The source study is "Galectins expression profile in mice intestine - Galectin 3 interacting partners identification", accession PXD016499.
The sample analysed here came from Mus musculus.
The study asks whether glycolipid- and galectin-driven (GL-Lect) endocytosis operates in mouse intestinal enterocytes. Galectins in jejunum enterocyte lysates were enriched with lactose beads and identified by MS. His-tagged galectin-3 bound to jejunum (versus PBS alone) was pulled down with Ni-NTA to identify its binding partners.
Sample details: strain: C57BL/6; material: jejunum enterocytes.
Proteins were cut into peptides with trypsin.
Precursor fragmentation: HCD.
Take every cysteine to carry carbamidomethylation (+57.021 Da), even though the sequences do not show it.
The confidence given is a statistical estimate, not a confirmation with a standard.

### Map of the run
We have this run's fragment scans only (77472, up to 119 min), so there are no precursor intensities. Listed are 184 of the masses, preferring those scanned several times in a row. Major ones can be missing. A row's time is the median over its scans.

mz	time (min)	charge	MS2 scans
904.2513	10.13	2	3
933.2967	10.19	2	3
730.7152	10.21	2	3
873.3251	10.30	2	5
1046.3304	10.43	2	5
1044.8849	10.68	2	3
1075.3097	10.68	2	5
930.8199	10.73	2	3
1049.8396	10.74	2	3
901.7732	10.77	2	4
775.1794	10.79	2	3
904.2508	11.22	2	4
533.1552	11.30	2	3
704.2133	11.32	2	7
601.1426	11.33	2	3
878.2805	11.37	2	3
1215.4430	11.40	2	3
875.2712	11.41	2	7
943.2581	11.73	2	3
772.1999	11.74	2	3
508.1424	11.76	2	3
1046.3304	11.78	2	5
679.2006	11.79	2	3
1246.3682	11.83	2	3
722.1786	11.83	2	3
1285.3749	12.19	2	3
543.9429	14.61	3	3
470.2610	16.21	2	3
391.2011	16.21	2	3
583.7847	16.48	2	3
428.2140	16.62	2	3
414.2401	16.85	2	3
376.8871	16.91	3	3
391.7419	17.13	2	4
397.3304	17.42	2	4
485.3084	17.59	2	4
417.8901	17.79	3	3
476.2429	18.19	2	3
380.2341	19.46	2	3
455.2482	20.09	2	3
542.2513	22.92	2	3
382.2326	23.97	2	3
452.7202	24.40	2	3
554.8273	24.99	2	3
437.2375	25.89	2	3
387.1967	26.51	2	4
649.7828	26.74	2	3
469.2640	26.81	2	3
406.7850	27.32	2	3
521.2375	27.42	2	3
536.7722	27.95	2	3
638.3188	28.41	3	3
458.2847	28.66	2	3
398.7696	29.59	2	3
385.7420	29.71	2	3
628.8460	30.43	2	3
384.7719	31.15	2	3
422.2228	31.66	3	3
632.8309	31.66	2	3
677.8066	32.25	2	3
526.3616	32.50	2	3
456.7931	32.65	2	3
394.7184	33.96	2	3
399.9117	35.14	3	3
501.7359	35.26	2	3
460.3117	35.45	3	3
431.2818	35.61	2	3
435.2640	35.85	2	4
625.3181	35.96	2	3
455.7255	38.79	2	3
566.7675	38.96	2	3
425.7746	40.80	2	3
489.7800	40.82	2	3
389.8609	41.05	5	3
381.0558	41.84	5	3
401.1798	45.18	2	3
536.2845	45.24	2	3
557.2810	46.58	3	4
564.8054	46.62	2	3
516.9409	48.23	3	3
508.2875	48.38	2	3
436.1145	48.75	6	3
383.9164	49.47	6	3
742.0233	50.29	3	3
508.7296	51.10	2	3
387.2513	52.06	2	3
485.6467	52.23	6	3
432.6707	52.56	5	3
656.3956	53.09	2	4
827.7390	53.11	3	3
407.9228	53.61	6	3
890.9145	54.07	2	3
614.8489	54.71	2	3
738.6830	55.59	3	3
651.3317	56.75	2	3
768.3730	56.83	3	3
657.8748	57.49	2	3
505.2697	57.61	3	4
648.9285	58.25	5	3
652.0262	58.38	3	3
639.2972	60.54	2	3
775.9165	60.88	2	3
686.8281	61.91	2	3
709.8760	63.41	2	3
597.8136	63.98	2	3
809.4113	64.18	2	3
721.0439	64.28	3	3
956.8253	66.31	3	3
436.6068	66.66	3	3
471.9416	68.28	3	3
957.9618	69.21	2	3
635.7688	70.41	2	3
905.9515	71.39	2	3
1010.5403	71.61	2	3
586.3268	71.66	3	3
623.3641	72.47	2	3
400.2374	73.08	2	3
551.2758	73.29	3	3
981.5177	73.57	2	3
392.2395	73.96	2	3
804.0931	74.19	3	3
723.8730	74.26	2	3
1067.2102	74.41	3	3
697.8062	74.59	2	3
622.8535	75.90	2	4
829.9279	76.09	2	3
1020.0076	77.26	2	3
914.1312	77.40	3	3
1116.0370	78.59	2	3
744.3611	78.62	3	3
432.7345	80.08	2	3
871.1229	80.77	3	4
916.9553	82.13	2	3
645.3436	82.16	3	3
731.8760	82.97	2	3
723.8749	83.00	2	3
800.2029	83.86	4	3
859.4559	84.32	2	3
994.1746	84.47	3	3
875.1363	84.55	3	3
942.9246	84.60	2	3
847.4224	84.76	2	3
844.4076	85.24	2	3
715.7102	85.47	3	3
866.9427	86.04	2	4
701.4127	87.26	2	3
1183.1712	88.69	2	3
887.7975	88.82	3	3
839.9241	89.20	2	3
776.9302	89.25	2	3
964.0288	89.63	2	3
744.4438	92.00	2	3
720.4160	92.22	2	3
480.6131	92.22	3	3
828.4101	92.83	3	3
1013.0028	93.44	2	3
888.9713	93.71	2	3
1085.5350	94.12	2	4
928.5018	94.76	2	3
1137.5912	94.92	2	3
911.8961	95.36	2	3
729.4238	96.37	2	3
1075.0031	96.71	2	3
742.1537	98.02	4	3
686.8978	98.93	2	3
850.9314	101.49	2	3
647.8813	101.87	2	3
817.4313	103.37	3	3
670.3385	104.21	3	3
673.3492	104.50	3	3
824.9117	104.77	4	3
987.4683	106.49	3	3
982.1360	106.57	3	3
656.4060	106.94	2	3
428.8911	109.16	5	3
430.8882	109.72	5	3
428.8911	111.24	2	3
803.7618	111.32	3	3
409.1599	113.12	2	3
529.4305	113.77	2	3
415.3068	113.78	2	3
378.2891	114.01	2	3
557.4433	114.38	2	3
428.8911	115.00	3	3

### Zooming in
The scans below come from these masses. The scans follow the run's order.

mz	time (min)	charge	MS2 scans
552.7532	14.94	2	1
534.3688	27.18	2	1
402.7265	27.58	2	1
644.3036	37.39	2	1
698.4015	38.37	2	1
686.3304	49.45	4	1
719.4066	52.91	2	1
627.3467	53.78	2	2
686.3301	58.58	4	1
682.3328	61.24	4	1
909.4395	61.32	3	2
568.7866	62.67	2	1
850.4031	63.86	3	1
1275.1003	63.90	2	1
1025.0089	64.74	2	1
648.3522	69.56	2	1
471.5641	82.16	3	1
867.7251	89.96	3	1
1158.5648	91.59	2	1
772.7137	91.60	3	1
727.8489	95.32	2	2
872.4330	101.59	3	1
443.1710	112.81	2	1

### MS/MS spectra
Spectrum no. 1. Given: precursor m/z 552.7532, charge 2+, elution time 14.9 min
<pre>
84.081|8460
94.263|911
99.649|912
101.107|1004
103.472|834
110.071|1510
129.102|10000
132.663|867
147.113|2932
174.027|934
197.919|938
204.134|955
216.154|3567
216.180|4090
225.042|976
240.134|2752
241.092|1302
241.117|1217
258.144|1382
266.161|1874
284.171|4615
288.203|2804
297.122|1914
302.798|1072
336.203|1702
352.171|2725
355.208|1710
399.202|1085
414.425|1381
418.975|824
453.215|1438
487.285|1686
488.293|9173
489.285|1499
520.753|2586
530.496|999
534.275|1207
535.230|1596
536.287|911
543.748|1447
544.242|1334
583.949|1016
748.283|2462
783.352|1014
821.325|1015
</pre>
Ranking:
- KEVSM[+15.9949]DDHK (confidence 0.99)
Identified fragments:
y_1	147.113
y_2	284.171
y_3	399.202
y_6	748.283
b_2	258.144
b_7	821.325
y_1-18	129.102
y_2-18	266.161
b_2-18	240.134
b_2-17	241.117
a_1	101.107
precursor-64^2+	520.753
precursor-18^2+	543.748
precursor-17^2+	544.242
imm(K-17)	84.081
imm(H)	110.071

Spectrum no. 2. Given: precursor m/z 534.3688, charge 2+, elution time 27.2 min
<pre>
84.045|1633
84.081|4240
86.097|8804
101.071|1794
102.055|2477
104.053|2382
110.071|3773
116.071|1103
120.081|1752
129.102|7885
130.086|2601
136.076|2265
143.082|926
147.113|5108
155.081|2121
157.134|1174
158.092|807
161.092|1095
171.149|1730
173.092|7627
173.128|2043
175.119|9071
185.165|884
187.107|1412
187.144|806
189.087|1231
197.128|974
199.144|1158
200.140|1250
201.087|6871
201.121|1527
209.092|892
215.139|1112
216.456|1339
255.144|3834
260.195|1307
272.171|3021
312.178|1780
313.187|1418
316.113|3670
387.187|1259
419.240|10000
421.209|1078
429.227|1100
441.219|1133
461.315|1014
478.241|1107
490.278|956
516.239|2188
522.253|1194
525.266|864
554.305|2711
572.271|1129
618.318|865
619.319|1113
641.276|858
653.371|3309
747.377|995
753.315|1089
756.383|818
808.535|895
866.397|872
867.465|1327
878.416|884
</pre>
Ranking:
- KLTRPLVLK (confidence 0.80)
Identified fragments:
y_1	147.113
y_2	260.195
b_7	808.535
b_8^2+	461.315
y_1-18	129.102
y_1-17	130.086
imm(K-17)	84.081
imm(L/I)	86.097
Looks chimeric with: AEDVVLEHR/2 at m/z 534.28, with y_1 175.119, b_2 201.087, y_2 312.178, b_3 316.113, y_3 441.219, y_4 554.305, y_5 653.371, y_7 867.465

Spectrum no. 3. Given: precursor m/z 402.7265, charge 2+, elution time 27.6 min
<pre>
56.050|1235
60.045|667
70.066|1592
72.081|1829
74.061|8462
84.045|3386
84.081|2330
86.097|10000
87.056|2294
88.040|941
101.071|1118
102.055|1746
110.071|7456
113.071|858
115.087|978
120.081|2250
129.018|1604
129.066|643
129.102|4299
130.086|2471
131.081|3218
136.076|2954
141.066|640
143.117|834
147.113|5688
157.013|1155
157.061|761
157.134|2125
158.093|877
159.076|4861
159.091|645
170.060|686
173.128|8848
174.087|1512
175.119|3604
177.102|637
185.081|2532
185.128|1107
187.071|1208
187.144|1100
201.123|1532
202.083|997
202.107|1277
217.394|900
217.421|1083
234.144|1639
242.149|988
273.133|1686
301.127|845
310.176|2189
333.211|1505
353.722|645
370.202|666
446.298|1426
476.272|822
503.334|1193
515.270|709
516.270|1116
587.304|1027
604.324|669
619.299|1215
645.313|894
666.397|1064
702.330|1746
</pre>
Ranking:
- SLQLESK (confidence 0.95)
Identified fragments:
y_1	147.113
y_2	234.144
y_4	476.272
y_5	604.324
b_2	201.123
y_1-18	129.102
y_1-17	130.086
y_5-17	587.304
a_1	60.045
a_2	173.128
imm(E-18)	84.045
imm(K-17)	84.081
imm(L/I)	86.097
imm(Q)	101.071
imm(E)	102.055

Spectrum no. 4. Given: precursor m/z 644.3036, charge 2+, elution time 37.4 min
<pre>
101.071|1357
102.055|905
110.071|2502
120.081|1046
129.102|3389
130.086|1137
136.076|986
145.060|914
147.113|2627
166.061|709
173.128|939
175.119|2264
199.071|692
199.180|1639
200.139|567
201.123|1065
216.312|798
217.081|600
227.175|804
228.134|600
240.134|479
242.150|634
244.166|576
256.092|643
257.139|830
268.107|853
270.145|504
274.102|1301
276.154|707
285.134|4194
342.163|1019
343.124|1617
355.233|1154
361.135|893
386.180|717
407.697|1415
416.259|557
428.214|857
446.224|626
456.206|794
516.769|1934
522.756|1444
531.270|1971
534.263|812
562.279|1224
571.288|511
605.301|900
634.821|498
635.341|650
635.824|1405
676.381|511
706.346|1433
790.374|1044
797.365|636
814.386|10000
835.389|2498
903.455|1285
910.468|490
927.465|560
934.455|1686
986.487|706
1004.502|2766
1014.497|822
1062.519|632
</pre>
Ranking:
- SGESLPADCPVR (confidence 0.99)
Identified fragments:
y_1	175.119
y_4	531.270
y_7	814.386
y_7^2+	407.697
y_8	927.465
y_9	1014.497
b_2	145.060
b_3	274.102
b_4	361.135
y_7-17	797.365
b_3-18	256.092
b_4-18	343.124
b_5-18	456.206
imm(E)	102.055

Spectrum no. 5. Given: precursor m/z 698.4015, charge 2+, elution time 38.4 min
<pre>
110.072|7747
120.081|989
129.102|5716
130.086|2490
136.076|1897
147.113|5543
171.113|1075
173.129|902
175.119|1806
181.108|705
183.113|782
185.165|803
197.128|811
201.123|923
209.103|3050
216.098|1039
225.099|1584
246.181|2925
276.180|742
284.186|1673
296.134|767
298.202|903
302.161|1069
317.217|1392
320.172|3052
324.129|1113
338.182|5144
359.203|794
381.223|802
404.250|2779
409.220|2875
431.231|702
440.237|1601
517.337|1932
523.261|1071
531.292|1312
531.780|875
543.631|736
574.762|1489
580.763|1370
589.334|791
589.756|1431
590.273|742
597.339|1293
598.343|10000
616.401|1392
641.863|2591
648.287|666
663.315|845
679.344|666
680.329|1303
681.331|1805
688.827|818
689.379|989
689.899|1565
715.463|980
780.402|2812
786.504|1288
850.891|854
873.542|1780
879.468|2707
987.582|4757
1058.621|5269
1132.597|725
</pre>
Ranking:
- LSHANSAVVLSAVK (confidence 0.99)
Identified fragments:
y_1	147.113
y_2	246.181
y_3	317.217
y_4	404.250
y_5	517.337
y_6	616.401
y_8	786.504
y_9	873.542
y_10	987.582
y_11	1058.621
y_12^2+	598.343
y_13^2+	641.863
b_2	201.123
b_3	338.182
b_4	409.220
b_5	523.261
b_7	681.331
b_8	780.402
b_9	879.468
b_9^2+	440.237
y_1-18	129.102
y_1-17	130.086
y_12-18^2+	589.334
b_2-18	183.113
b_3-18	320.172
b_7-18	663.315
b_9-18^2+	431.231
b_11-18^2+	531.292
b_11-17^2+	531.780
a_2	173.129
a_4	381.223
int. AV	171.113
int. HA-28	181.108
int. HA	209.103
int. SH	225.099
int. SHA	296.134
imm(H)	110.072

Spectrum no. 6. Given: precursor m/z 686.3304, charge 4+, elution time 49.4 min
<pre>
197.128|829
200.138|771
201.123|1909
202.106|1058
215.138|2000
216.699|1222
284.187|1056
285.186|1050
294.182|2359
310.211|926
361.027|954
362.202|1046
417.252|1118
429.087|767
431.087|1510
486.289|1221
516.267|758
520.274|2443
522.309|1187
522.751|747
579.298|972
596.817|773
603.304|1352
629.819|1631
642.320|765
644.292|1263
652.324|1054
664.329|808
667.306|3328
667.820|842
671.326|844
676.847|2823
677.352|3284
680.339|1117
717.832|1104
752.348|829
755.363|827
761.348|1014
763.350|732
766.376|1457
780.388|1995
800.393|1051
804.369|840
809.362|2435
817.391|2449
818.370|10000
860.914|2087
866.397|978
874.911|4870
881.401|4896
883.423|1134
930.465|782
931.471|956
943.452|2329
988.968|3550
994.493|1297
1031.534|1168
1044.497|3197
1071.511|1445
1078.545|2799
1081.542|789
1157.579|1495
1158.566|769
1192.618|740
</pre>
Ranking:
- ATMTQTEHHHLFSNILDVM[+15.9949]SASQK (confidence 0.90)
Identified fragments:
y_3	362.202
y_5	520.274
y_6	667.306
y_7	766.376
y_8	881.401
y_9	994.493
b_11^2+	644.292
b_12^2+	717.832
b_13^2+	761.348
b_14^2+	818.370
b_15^2+	874.911
b_17^2+	988.968
b_13-18^2+	752.348
b_14-18^2+	809.362
b_15-17^2+	866.397

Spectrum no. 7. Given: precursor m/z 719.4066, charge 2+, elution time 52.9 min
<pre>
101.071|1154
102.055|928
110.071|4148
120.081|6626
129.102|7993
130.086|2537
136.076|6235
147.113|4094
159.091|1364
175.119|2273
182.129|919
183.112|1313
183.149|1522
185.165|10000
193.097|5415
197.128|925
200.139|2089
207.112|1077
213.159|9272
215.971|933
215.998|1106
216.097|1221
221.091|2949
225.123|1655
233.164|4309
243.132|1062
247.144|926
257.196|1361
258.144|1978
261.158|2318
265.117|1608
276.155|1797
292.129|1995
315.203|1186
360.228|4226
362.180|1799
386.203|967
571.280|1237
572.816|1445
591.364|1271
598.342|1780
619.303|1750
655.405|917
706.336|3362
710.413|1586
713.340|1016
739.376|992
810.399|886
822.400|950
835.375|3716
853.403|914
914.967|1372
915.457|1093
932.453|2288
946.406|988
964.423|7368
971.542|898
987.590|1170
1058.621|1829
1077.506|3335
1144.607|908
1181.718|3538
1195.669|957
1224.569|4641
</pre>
Ranking: no confident match

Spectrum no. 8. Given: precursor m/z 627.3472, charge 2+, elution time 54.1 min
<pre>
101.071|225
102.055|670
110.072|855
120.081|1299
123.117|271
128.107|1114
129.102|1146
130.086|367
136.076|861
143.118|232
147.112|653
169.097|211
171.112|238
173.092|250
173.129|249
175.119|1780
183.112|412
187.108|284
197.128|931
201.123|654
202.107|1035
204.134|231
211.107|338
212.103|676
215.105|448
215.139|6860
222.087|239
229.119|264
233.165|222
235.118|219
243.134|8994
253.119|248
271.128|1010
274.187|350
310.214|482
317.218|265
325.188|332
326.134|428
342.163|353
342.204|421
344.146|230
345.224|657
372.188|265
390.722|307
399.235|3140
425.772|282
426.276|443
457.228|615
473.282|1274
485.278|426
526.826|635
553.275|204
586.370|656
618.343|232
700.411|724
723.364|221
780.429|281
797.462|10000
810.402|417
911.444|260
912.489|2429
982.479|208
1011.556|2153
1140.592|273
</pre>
Ranking:
- LEVDPNIQAVR (confidence 0.99)
Identified fragments:
y_1	175.119
y_2	274.187
y_3	345.224
y_4	473.282
y_5	586.370
y_6	700.411
y_7	797.462
y_7^2+	399.235
y_8	912.489
y_9	1011.556
y_10	1140.592
b_2	243.134
b_3	342.204
b_4	457.228
y_7-17	780.429
y_7-17^2+	390.722
a_2	215.139
precursor-18^2+	618.343
int. AV-28	143.118
int. AV	171.112
int. EV-28	201.123
int. EV-18	211.107
int. PN	212.103
int. EV	229.119
int. PNI	325.188
int. EVD-18	326.134
int. EVD	344.146
imm(Q)	101.071
imm(E)	102.055

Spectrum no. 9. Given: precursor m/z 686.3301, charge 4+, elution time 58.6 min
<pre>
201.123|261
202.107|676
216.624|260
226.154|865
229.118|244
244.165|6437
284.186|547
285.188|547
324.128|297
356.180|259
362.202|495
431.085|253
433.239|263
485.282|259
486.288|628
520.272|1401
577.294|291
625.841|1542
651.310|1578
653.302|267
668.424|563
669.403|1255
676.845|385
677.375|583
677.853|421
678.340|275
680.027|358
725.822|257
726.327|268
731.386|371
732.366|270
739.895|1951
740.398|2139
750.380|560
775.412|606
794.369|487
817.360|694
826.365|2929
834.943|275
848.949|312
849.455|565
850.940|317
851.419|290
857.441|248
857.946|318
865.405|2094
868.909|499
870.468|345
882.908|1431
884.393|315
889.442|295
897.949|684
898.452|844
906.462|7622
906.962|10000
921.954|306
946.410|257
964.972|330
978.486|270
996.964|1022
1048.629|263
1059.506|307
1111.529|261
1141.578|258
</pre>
Ranking:
- ATM[+15.9949]TQTEHHHLFSNILDVMSASQK (confidence 0.90)
Identified fragments:
y_3	362.202
y_4	433.239
y_5	520.272
y_6	651.310
y_7	750.380
y_8	865.405
y_9	978.486
b_12^2+	725.822
b_14^2+	826.365
b_15^2+	882.908
b_17^2+	996.964
b_21^3+	794.369
y_7-18	732.366
b_14-18^2+	817.360
b_12^2+ M+1	726.327

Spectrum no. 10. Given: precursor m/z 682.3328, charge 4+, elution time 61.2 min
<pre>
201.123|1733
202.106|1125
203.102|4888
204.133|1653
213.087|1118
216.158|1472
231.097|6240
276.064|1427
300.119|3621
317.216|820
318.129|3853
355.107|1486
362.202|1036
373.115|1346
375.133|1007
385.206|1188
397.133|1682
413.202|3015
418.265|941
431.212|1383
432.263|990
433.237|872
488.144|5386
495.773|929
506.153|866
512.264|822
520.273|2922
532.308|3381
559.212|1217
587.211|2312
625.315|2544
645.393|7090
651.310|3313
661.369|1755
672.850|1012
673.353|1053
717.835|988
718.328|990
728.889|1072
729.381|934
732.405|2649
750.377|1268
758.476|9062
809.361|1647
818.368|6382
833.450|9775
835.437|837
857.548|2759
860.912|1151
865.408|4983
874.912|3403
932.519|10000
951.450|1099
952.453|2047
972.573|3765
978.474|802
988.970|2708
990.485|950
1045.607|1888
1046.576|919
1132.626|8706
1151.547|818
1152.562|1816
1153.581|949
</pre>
Relative to scan 9, the neutral mass is about 15.99 Da lighter. The peaks in common include that scan's y_3, y_4, y_5, y_6, y_7, y_8 and y_9. Shifted by that mass, divided by the ion's charge: scan 9's b_12^2+ to 717.835, b_14^2+ to 818.368, b_15^2+ to 874.912, b_17^2+ to 988.970.
Ranking:
- ATMTQTEHHHLFSNILDVMSASQK (confidence 0.90)
Identified fragments:
y_3	362.202
y_4	433.237
y_5	520.273
y_6	651.310
y_7	750.377
y_8	865.408
y_9	978.474
b_12^2+	717.835
b_14^2+	818.368
b_15^2+	874.912
b_17^2+	988.970
y_20-18^2+	1152.562
b_14-18^2+	809.361
Looks chimeric with: ETCDVIINTLGK/2 at m/z 681.85, with y_2 204.133, b_2 231.097, y_3 317.216, y_4 418.265, b_4 506.153, y_5 532.308, y_6 645.393, y_7 758.476, y_8 857.548, y_9 972.573

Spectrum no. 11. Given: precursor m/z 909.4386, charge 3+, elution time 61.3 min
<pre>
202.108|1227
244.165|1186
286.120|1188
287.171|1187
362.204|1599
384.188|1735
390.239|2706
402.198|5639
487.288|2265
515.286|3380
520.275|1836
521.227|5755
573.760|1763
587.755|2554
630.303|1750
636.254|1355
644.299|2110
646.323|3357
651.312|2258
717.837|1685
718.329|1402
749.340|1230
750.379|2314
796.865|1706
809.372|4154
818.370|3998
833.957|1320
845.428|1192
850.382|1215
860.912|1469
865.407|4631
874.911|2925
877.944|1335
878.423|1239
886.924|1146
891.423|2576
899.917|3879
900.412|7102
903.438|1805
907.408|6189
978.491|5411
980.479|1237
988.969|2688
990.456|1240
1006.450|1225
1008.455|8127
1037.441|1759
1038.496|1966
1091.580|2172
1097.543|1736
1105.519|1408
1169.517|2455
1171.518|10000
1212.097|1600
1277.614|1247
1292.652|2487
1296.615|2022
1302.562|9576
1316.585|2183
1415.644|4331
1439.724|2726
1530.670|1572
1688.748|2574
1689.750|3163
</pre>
Same neutral mass as scan 10, in a different charge state and at about the same time. Recurring here: that scan's b_15^2+, b_17^2+, y_3, y_5, y_6, y_7, y_8 and y_9.
Ranking:
- ATMTQTEHHHLFSNILDVMSASQK (confidence 0.99)
Identified fragments:
y_3	362.204
y_5	520.275
y_6	651.312
y_7	750.379
y_8	865.407
y_9	978.491
y_10	1091.580
y_12	1292.652
y_13	1439.724
y_15^2+	845.428
y_19^2+	1097.543
y_21^2+	1212.097
y_22^2+	1277.614
b_9	1037.441
b_10^2+	587.755
b_11^2+	644.299
b_12^2+	717.837
b_14^2+	818.370
b_15^2+	874.911
b_17^2+	988.969
b_18^2+	1038.496
b_3-18	286.120
b_14-18^2+	809.372
precursor-18^3+	903.438
Looks chimeric with: ILYLFYEDM[+15.9949]KENPK/2 at m/z 909.95, with y_2 244.165, b_3 390.239, y_8 1006.450, y_9 1169.517, y_10 1316.585

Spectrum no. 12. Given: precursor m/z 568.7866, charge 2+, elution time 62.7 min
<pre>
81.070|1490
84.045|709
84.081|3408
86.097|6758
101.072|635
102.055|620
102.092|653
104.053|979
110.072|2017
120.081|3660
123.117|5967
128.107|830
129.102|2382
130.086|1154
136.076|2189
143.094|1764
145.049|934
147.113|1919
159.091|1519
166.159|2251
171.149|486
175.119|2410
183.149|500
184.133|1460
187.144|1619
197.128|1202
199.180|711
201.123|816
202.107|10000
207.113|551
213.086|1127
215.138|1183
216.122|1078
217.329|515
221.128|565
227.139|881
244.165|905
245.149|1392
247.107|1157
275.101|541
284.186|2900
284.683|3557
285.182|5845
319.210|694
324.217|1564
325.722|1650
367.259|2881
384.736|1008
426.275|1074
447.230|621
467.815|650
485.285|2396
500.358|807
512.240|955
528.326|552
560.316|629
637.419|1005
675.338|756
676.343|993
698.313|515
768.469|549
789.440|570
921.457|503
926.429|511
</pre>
Ranking:
- IPDIYDCIK (confidence 0.90)
Identified fragments:
y_1	147.113
y_5	698.313
y_7	926.429
y_8^2+	512.240
y_1-18	129.102
y_1-17	130.086
a_2	183.149
imm(K-17)	84.081
imm(L/I)	86.097
imm(Y)	136.076

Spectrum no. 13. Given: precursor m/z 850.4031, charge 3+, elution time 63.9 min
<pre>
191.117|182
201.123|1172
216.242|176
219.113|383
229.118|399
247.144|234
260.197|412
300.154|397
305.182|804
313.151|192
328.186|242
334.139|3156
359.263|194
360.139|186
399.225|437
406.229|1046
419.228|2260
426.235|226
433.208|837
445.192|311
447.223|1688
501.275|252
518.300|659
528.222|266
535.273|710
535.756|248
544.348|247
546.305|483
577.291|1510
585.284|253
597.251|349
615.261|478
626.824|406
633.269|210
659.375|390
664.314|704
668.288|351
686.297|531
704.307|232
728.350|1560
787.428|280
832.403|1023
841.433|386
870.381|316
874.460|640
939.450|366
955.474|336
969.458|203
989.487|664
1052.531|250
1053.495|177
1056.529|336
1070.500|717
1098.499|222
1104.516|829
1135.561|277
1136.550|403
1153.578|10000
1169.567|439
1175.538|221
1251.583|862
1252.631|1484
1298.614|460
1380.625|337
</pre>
Ranking:
- SIVNNGHSFNVEFDDSQDNAVLK (confidence 0.99)
Identified fragments:
y_2	260.197
y_3	359.263
y_5	544.348
y_6	659.375
y_7	787.428
y_8	874.460
y_9	989.487
y_10	1104.516
y_11	1251.583
y_12	1380.625
b_2	201.123
b_10	1070.500
b_10^2+	535.756
b_11	1169.567
b_11^2+	585.284
b_12	1298.614
Looks chimeric with: FADIVPTNLPHMTSR/2 at m/z 849.93, with b_2 219.113, b_3 334.139, b_4 447.223, y_6 728.350, y_7 841.433, y_8 955.474, y_9 1056.529, y_10 1153.578

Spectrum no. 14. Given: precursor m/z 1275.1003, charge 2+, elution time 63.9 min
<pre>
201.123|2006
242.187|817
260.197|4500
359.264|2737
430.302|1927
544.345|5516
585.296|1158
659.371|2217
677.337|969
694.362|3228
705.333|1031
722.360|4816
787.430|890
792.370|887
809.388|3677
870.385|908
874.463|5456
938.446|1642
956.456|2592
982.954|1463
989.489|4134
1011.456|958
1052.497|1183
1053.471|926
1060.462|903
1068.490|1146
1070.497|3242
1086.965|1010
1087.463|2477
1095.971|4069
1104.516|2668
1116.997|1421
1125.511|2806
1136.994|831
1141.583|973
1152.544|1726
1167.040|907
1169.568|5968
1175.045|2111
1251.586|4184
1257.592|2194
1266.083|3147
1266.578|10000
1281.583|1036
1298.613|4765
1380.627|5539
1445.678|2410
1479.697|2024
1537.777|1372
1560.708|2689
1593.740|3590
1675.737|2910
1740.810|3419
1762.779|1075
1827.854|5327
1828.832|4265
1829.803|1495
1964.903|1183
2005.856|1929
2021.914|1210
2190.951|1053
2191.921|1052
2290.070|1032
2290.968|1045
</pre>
Same neutral mass as scan 13, in a different charge state and at about the same time. Recurring here: that scan's y_5, y_6, y_7, y_8, y_9, y_10, y_11 and y_12.
Ranking:
- SIVNNGHSFNVEFDDSQDNAVLK (confidence 0.99)
Identified fragments:
y_2	260.197
y_3	359.264
y_4	430.302
y_5	544.345
y_6	659.371
y_7	787.430
y_8	874.463
y_9	989.489
y_10	1104.516
y_11	1251.586
y_12	1380.627
y_13	1479.697
y_14	1593.740
y_15	1740.810
y_16	1827.854
y_17	1964.903
y_17^2+	982.954
y_18	2021.914
y_18^2+	1011.456
y_19^2+	1068.490
y_20^2+	1125.511
y_21^2+	1175.045
b_2	201.123
b_6	585.296
b_7	722.360
b_8	809.388
b_9	956.456
b_10	1070.497
b_11	1169.568
b_12	1298.613
b_13	1445.678
b_14	1560.708
b_15	1675.737
b_16	1762.779
b_18	2005.856
b_19^2+	1060.462
b_20	2190.951
b_20^2+	1095.971
y_2-18	242.187
y_20-17^2+	1116.997
b_7-17	705.333
b_8-17	792.370
b_9-18	938.446
b_10-18	1052.497
b_10-17	1053.471
b_11-17	1152.544
b_12-17	1281.583
b_20-18^2+	1086.965
b_20-17^2+	1087.463
b_21-17^2+	1136.994
a_7	694.362
a_11	1141.583
precursor-18^2+	1266.083
precursor-17^2+	1266.578

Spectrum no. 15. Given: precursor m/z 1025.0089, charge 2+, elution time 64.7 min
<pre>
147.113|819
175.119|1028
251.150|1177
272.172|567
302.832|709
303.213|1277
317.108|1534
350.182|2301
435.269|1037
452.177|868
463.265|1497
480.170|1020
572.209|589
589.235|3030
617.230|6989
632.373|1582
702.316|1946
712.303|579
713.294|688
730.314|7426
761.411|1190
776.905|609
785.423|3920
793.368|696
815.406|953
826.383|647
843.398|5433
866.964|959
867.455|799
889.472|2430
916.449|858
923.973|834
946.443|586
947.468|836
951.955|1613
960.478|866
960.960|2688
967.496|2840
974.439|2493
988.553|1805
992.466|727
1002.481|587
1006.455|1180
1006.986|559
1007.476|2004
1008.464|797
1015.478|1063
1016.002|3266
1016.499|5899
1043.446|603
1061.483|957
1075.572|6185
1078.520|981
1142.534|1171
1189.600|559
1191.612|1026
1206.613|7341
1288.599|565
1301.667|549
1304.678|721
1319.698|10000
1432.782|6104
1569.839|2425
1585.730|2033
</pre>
Ranking:
- DSNYHLLMSVQESLERK (confidence 0.99)
Identified fragments:
y_1	147.113
y_2	303.213
y_5	632.373
y_6	761.411
y_7	889.472
y_9	1075.572
y_10	1206.613
y_11	1319.698
y_12	1432.782
y_13	1569.839
y_13^2+	785.423
y_15^2+	923.973
y_16^2+	967.496
b_3	317.108
b_4	480.170
b_5	617.230
b_6	730.314
b_7	843.398
b_8	974.439
b_11	1288.599
b_16^2+	951.955
y_13-17^2+	776.905
b_6-18	712.303
b_6-17	713.294
b_10-18	1142.534
a_4	452.177
a_5	589.235
a_6	702.316
a_7	815.406
a_8	946.443
precursor-18^2+	1016.002
precursor-17^2+	1016.499
int. HL	251.150

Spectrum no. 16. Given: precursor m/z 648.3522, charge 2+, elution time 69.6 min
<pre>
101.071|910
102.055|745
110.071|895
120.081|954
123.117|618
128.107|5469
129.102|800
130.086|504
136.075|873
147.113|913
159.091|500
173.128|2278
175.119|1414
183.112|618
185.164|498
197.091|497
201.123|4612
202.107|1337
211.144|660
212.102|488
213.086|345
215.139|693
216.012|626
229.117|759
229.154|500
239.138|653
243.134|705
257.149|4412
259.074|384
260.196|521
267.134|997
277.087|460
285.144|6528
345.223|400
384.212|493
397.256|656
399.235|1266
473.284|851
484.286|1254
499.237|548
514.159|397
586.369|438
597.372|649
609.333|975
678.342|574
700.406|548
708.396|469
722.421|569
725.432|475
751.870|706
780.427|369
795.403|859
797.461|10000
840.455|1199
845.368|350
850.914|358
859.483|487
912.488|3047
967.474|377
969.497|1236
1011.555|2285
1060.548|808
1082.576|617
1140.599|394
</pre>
Compared with scan 8, this peptide measures about 42.01 Da heavier. Recurring here: scan 8's y_4, y_5, y_6, y_7, y_7^2+, y_8, y_9 and y_10. Shifted by that mass: that scan's b_2 to 285.144, b_3 to 384.212, b_4 to 499.237.
Ranking:
- [+42.0106]-LEVDPNIQAVR (confidence 0.85)
Identified fragments:
y_1	175.119
y_3	345.223
y_4	473.284
y_5	586.369
y_6	700.406
y_7	797.461
y_7^2+	399.235
y_8	912.488
y_9	1011.555
y_10	1140.599
b_2	285.144
b_3	384.212
b_4	499.237
b_2-18	267.134
a_1	128.107
a_2	257.149
int. EV-28	201.123
int. PN	212.102
int. DP	213.086
int. EV	229.117
imm(Q)	101.071
imm(E)	102.055

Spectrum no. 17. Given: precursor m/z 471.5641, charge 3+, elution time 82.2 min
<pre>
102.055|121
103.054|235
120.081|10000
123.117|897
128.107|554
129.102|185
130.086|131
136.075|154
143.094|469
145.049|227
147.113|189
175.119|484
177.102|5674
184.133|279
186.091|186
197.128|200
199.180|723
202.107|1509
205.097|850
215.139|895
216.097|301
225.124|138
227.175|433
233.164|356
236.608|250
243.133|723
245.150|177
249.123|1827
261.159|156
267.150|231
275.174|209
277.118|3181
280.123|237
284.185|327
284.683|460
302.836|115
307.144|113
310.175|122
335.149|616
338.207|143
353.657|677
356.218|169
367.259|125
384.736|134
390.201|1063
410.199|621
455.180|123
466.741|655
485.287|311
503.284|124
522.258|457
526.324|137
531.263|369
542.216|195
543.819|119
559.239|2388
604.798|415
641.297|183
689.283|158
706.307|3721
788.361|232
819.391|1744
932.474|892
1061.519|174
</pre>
Ranking:
- GFFELLFSHCR (confidence 0.99)
Identified fragments:
y_1	175.119
y_2	335.149
y_3^2+	236.608
y_4	559.239
y_4^2+	280.123
y_5	706.307
y_5^2+	353.657
y_6	819.391
y_6^2+	410.199
y_7	932.474
y_7^2+	466.741
y_8	1061.519
y_8^2+	531.263
y_9^2+	604.798
b_2	205.097
y_3-17	455.180
y_4-17	542.216
y_5-17	689.283
y_8-18^2+	522.258
a_2	177.102
int. LL-28	199.180
int. EL-28	215.139
int. EL-18	225.124
int. LL	227.175
int. LF-28	233.164
int. EL	243.133
int. FE-28	249.123
int. LF	261.159
int. FE	277.118
int. ELL-18	338.207
int. ELL	356.218
int. FEL	390.201
int. FELL	503.284
imm(E)	102.055
imm(F)	120.081

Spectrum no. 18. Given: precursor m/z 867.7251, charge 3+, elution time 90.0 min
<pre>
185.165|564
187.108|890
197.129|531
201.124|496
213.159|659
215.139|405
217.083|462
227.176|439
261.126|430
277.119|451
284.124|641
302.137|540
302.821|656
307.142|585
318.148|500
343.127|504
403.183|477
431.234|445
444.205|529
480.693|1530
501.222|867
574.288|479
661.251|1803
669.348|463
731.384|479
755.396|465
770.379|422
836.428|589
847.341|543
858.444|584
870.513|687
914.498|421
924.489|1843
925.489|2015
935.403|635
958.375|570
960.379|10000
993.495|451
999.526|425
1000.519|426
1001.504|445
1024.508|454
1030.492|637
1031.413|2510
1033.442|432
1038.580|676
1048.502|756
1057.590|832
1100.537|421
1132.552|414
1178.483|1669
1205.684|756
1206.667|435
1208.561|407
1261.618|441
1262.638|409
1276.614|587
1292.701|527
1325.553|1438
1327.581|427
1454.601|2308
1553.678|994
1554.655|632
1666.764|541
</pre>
Ranking:
- VSDTGSAGLM[+15.9949]LVEFFAPW[+15.9949]CGHCK (confidence 0.50)
- VSDTGSAGLM[+15.9949]LVEFFAP[+15.9949]WCGHCK (confidence 0.40)
The fragments leave the site open.
Identified fragments (first sequence):
y_2	307.142
y_3	444.205
y_4	501.222
y_5	661.251
y_7	960.379
y_7^2+	480.693
y_8	1031.413
y_9	1178.483
y_10	1325.553
y_11	1454.601
y_12	1553.678
y_13	1666.764
b_2	187.108
b_3	302.137
b_4	403.183
b_10	935.403
b_11	1048.502
b_13	1276.614
b_3-18	284.124
b_9-18	770.379
b_11-18	1030.492
int. LV-28	185.165
int. LV	213.159
int. DT	217.083
int. LM[+15.9949]	261.126
int. EF	277.119
int. GLM[+15.9949]	318.148
int. GLM[+15.9949]L	431.234

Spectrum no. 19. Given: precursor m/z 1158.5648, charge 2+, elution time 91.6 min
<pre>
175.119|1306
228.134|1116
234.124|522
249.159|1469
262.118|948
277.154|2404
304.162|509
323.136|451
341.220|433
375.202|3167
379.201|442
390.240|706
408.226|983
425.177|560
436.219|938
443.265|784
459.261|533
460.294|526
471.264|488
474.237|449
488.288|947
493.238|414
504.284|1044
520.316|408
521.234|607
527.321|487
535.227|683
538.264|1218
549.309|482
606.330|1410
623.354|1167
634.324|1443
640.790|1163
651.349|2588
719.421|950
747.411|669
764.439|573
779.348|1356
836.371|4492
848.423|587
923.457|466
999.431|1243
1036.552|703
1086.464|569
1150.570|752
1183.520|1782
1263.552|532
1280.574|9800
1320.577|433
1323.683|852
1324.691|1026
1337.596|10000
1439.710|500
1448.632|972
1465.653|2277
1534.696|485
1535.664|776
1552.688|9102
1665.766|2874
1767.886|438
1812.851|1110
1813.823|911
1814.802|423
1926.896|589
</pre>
Ranking:
- YLLNFISQGPPSYGPFCAER (confidence 0.99)
Identified fragments:
y_1	175.119
y_2	304.162
y_3	375.202
y_4	535.227
y_6	779.348
y_7	836.371
y_8	999.431
y_9	1086.464
y_10	1183.520
y_11	1280.574
y_11^2+	640.790
y_12	1337.596
y_13	1465.653
y_14	1552.688
y_15	1665.766
y_16	1812.851
y_17	1926.896
b_2	277.154
b_3	390.240
b_4	504.284
b_5	651.349
b_6	764.439
b_9	1036.552
y_11-17	1263.552
y_12-17	1320.577
y_13-17	1448.632
y_14-17	1535.664
b_5-17	634.324
b_6-17	747.411
a_2	249.159
a_5	623.354
int. LN	228.134
int. NF-28	234.124
int. NF	262.118
int. LLN	341.220
int. LLNF	488.288

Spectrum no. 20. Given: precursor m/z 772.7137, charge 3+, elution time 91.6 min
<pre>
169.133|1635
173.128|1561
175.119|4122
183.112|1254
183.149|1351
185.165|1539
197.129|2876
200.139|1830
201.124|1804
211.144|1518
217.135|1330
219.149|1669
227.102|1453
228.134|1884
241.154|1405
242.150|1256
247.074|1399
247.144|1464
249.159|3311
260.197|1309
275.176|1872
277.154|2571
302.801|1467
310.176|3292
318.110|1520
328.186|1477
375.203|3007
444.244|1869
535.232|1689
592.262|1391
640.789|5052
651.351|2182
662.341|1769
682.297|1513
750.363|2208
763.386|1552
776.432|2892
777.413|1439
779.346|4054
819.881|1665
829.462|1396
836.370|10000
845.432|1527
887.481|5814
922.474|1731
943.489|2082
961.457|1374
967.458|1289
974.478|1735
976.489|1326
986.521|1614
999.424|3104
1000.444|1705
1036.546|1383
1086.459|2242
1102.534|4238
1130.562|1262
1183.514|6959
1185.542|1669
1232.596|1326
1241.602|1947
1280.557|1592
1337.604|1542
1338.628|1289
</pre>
Same neutral mass as scan 19, at another charge and at about the same time. Recurring here: scan 19's y_6, y_7, y_8, y_9, y_10, y_11, y_11^2+ and y_12.
Ranking:
- YLLNFISQGPPSYGPFCAER (confidence 0.90)
Identified fragments:
y_1	175.119
y_3	375.203
y_4	535.232
y_5	682.297
y_6	779.346
y_7	836.370
y_8	999.424
y_9	1086.459
y_10	1183.514
y_10^2+	592.262
y_11	1280.557
y_11^2+	640.789
y_12	1337.604
b_2	277.154
b_5	651.351
b_9	1036.546
a_2	249.159

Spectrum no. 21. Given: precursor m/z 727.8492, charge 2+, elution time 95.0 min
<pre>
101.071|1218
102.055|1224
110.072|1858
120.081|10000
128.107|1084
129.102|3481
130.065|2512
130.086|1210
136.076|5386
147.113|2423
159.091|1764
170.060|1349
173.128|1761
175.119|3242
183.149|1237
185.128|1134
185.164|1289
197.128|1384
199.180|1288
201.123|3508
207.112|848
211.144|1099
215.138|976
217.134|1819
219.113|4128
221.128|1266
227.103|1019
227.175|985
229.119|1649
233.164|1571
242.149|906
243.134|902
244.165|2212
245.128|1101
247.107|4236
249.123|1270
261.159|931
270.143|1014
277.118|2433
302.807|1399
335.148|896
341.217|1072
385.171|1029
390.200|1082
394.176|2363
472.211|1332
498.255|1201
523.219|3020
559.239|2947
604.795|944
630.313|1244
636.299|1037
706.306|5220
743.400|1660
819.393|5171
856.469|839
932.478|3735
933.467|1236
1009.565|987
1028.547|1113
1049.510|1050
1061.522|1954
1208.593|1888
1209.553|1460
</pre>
Relative to scan 17, this peptide measures about 42.01 Da heavier. The peaks in common include that scan's y_1, y_2, y_4, y_5, y_6, y_7, y_8 and y_9^2+. Moved by the same mass: scan 17's b_2 to 247.107.
Ranking:
- [+42.0106]-GFFELLFSHCR (confidence 0.80)
Identified fragments:
y_1	175.119
y_2	335.148
y_3	472.211
y_4	559.239
y_5	706.306
y_6	819.393
y_7	932.478
y_8	1061.522
y_9	1208.593
y_9^2+	604.795
b_2	247.107
b_3	394.176
b_4	523.219
b_5	636.299
a_2	219.113
int. LL-28	199.180
int. EL-28	215.138
int. LL	227.175
int. LF-28	233.164
int. EL	243.134
int. FE-28	249.123
int. LF	261.159
int. FE	277.118
int. FEL	390.200
imm(E)	102.055
imm(H)	110.072
imm(F)	120.081

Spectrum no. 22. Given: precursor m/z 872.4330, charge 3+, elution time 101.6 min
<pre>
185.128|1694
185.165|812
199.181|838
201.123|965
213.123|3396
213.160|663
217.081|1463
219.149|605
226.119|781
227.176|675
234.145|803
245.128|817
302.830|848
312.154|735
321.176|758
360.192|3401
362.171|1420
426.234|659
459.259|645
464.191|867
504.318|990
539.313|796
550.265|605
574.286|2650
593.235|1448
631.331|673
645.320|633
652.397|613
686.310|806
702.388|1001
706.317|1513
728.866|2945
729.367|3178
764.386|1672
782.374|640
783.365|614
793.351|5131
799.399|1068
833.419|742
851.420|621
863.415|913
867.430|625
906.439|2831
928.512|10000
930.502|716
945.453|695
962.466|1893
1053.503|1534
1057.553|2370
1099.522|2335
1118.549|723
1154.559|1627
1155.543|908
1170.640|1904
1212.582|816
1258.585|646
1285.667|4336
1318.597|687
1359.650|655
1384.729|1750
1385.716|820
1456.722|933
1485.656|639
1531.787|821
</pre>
Ranking:
- ILPQTVLYMADSETFISLEECR (confidence 0.90)
Identified fragments:
y_3	464.191
y_4	593.235
y_5	706.317
y_6	793.351
y_7	906.439
y_8	1053.503
y_9	1154.559
y_12	1485.656
b_2	227.176
b_6	652.397
a_2	199.181

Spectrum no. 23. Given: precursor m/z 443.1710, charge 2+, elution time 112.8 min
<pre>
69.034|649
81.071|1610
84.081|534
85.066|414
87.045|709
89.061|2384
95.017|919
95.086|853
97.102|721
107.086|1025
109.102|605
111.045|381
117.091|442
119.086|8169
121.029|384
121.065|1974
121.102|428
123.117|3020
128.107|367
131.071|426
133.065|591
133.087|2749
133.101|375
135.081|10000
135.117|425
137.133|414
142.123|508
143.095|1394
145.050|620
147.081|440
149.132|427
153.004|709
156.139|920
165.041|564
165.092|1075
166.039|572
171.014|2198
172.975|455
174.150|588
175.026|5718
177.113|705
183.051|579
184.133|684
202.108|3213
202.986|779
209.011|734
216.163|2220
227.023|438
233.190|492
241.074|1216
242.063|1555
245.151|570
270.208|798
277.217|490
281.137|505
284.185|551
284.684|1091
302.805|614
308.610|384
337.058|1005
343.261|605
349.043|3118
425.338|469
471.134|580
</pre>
Ranking: no reliable match

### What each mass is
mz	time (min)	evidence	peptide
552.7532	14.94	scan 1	KEVSM[+15.9949]DDHK
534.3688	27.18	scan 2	KLTRPLVLK (uncertain)
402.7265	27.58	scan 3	SLQLESK
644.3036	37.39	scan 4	SGESLPADCPVR
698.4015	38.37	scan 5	LSHANSAVVLSAVK
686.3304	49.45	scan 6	ATMTQTEHHHLFSNILDVM[+15.9949]SASQK
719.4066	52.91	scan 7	not assigned
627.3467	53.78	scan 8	LEVDPNIQAVR
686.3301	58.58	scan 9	ATM[+15.9949]TQTEHHHLFSNILDVMSASQK
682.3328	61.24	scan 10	ATMTQTEHHHLFSNILDVMSASQK
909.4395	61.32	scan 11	ATMTQTEHHHLFSNILDVMSASQK
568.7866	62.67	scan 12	IPDIYDCIK
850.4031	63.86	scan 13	SIVNNGHSFNVEFDDSQDNAVLK
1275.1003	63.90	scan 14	SIVNNGHSFNVEFDDSQDNAVLK
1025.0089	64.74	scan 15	DSNYHLLMSVQESLERK
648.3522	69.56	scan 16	[+42.0106]-LEVDPNIQAVR
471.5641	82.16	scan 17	GFFELLFSHCR
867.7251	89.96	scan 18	VSDTGSAGLM[+15.9949]LVEFFAPW[+15.9949]CGHCK (site uncertain)
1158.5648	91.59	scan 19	YLLNFISQGPPSYGPFCAER
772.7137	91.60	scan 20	YLLNFISQGPPSYGPFCAER
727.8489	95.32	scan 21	[+42.0106]-GFFELLFSHCR (uncertain)
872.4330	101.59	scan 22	ILPQTVLYMADSETFISLEECR
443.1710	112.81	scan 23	not assigned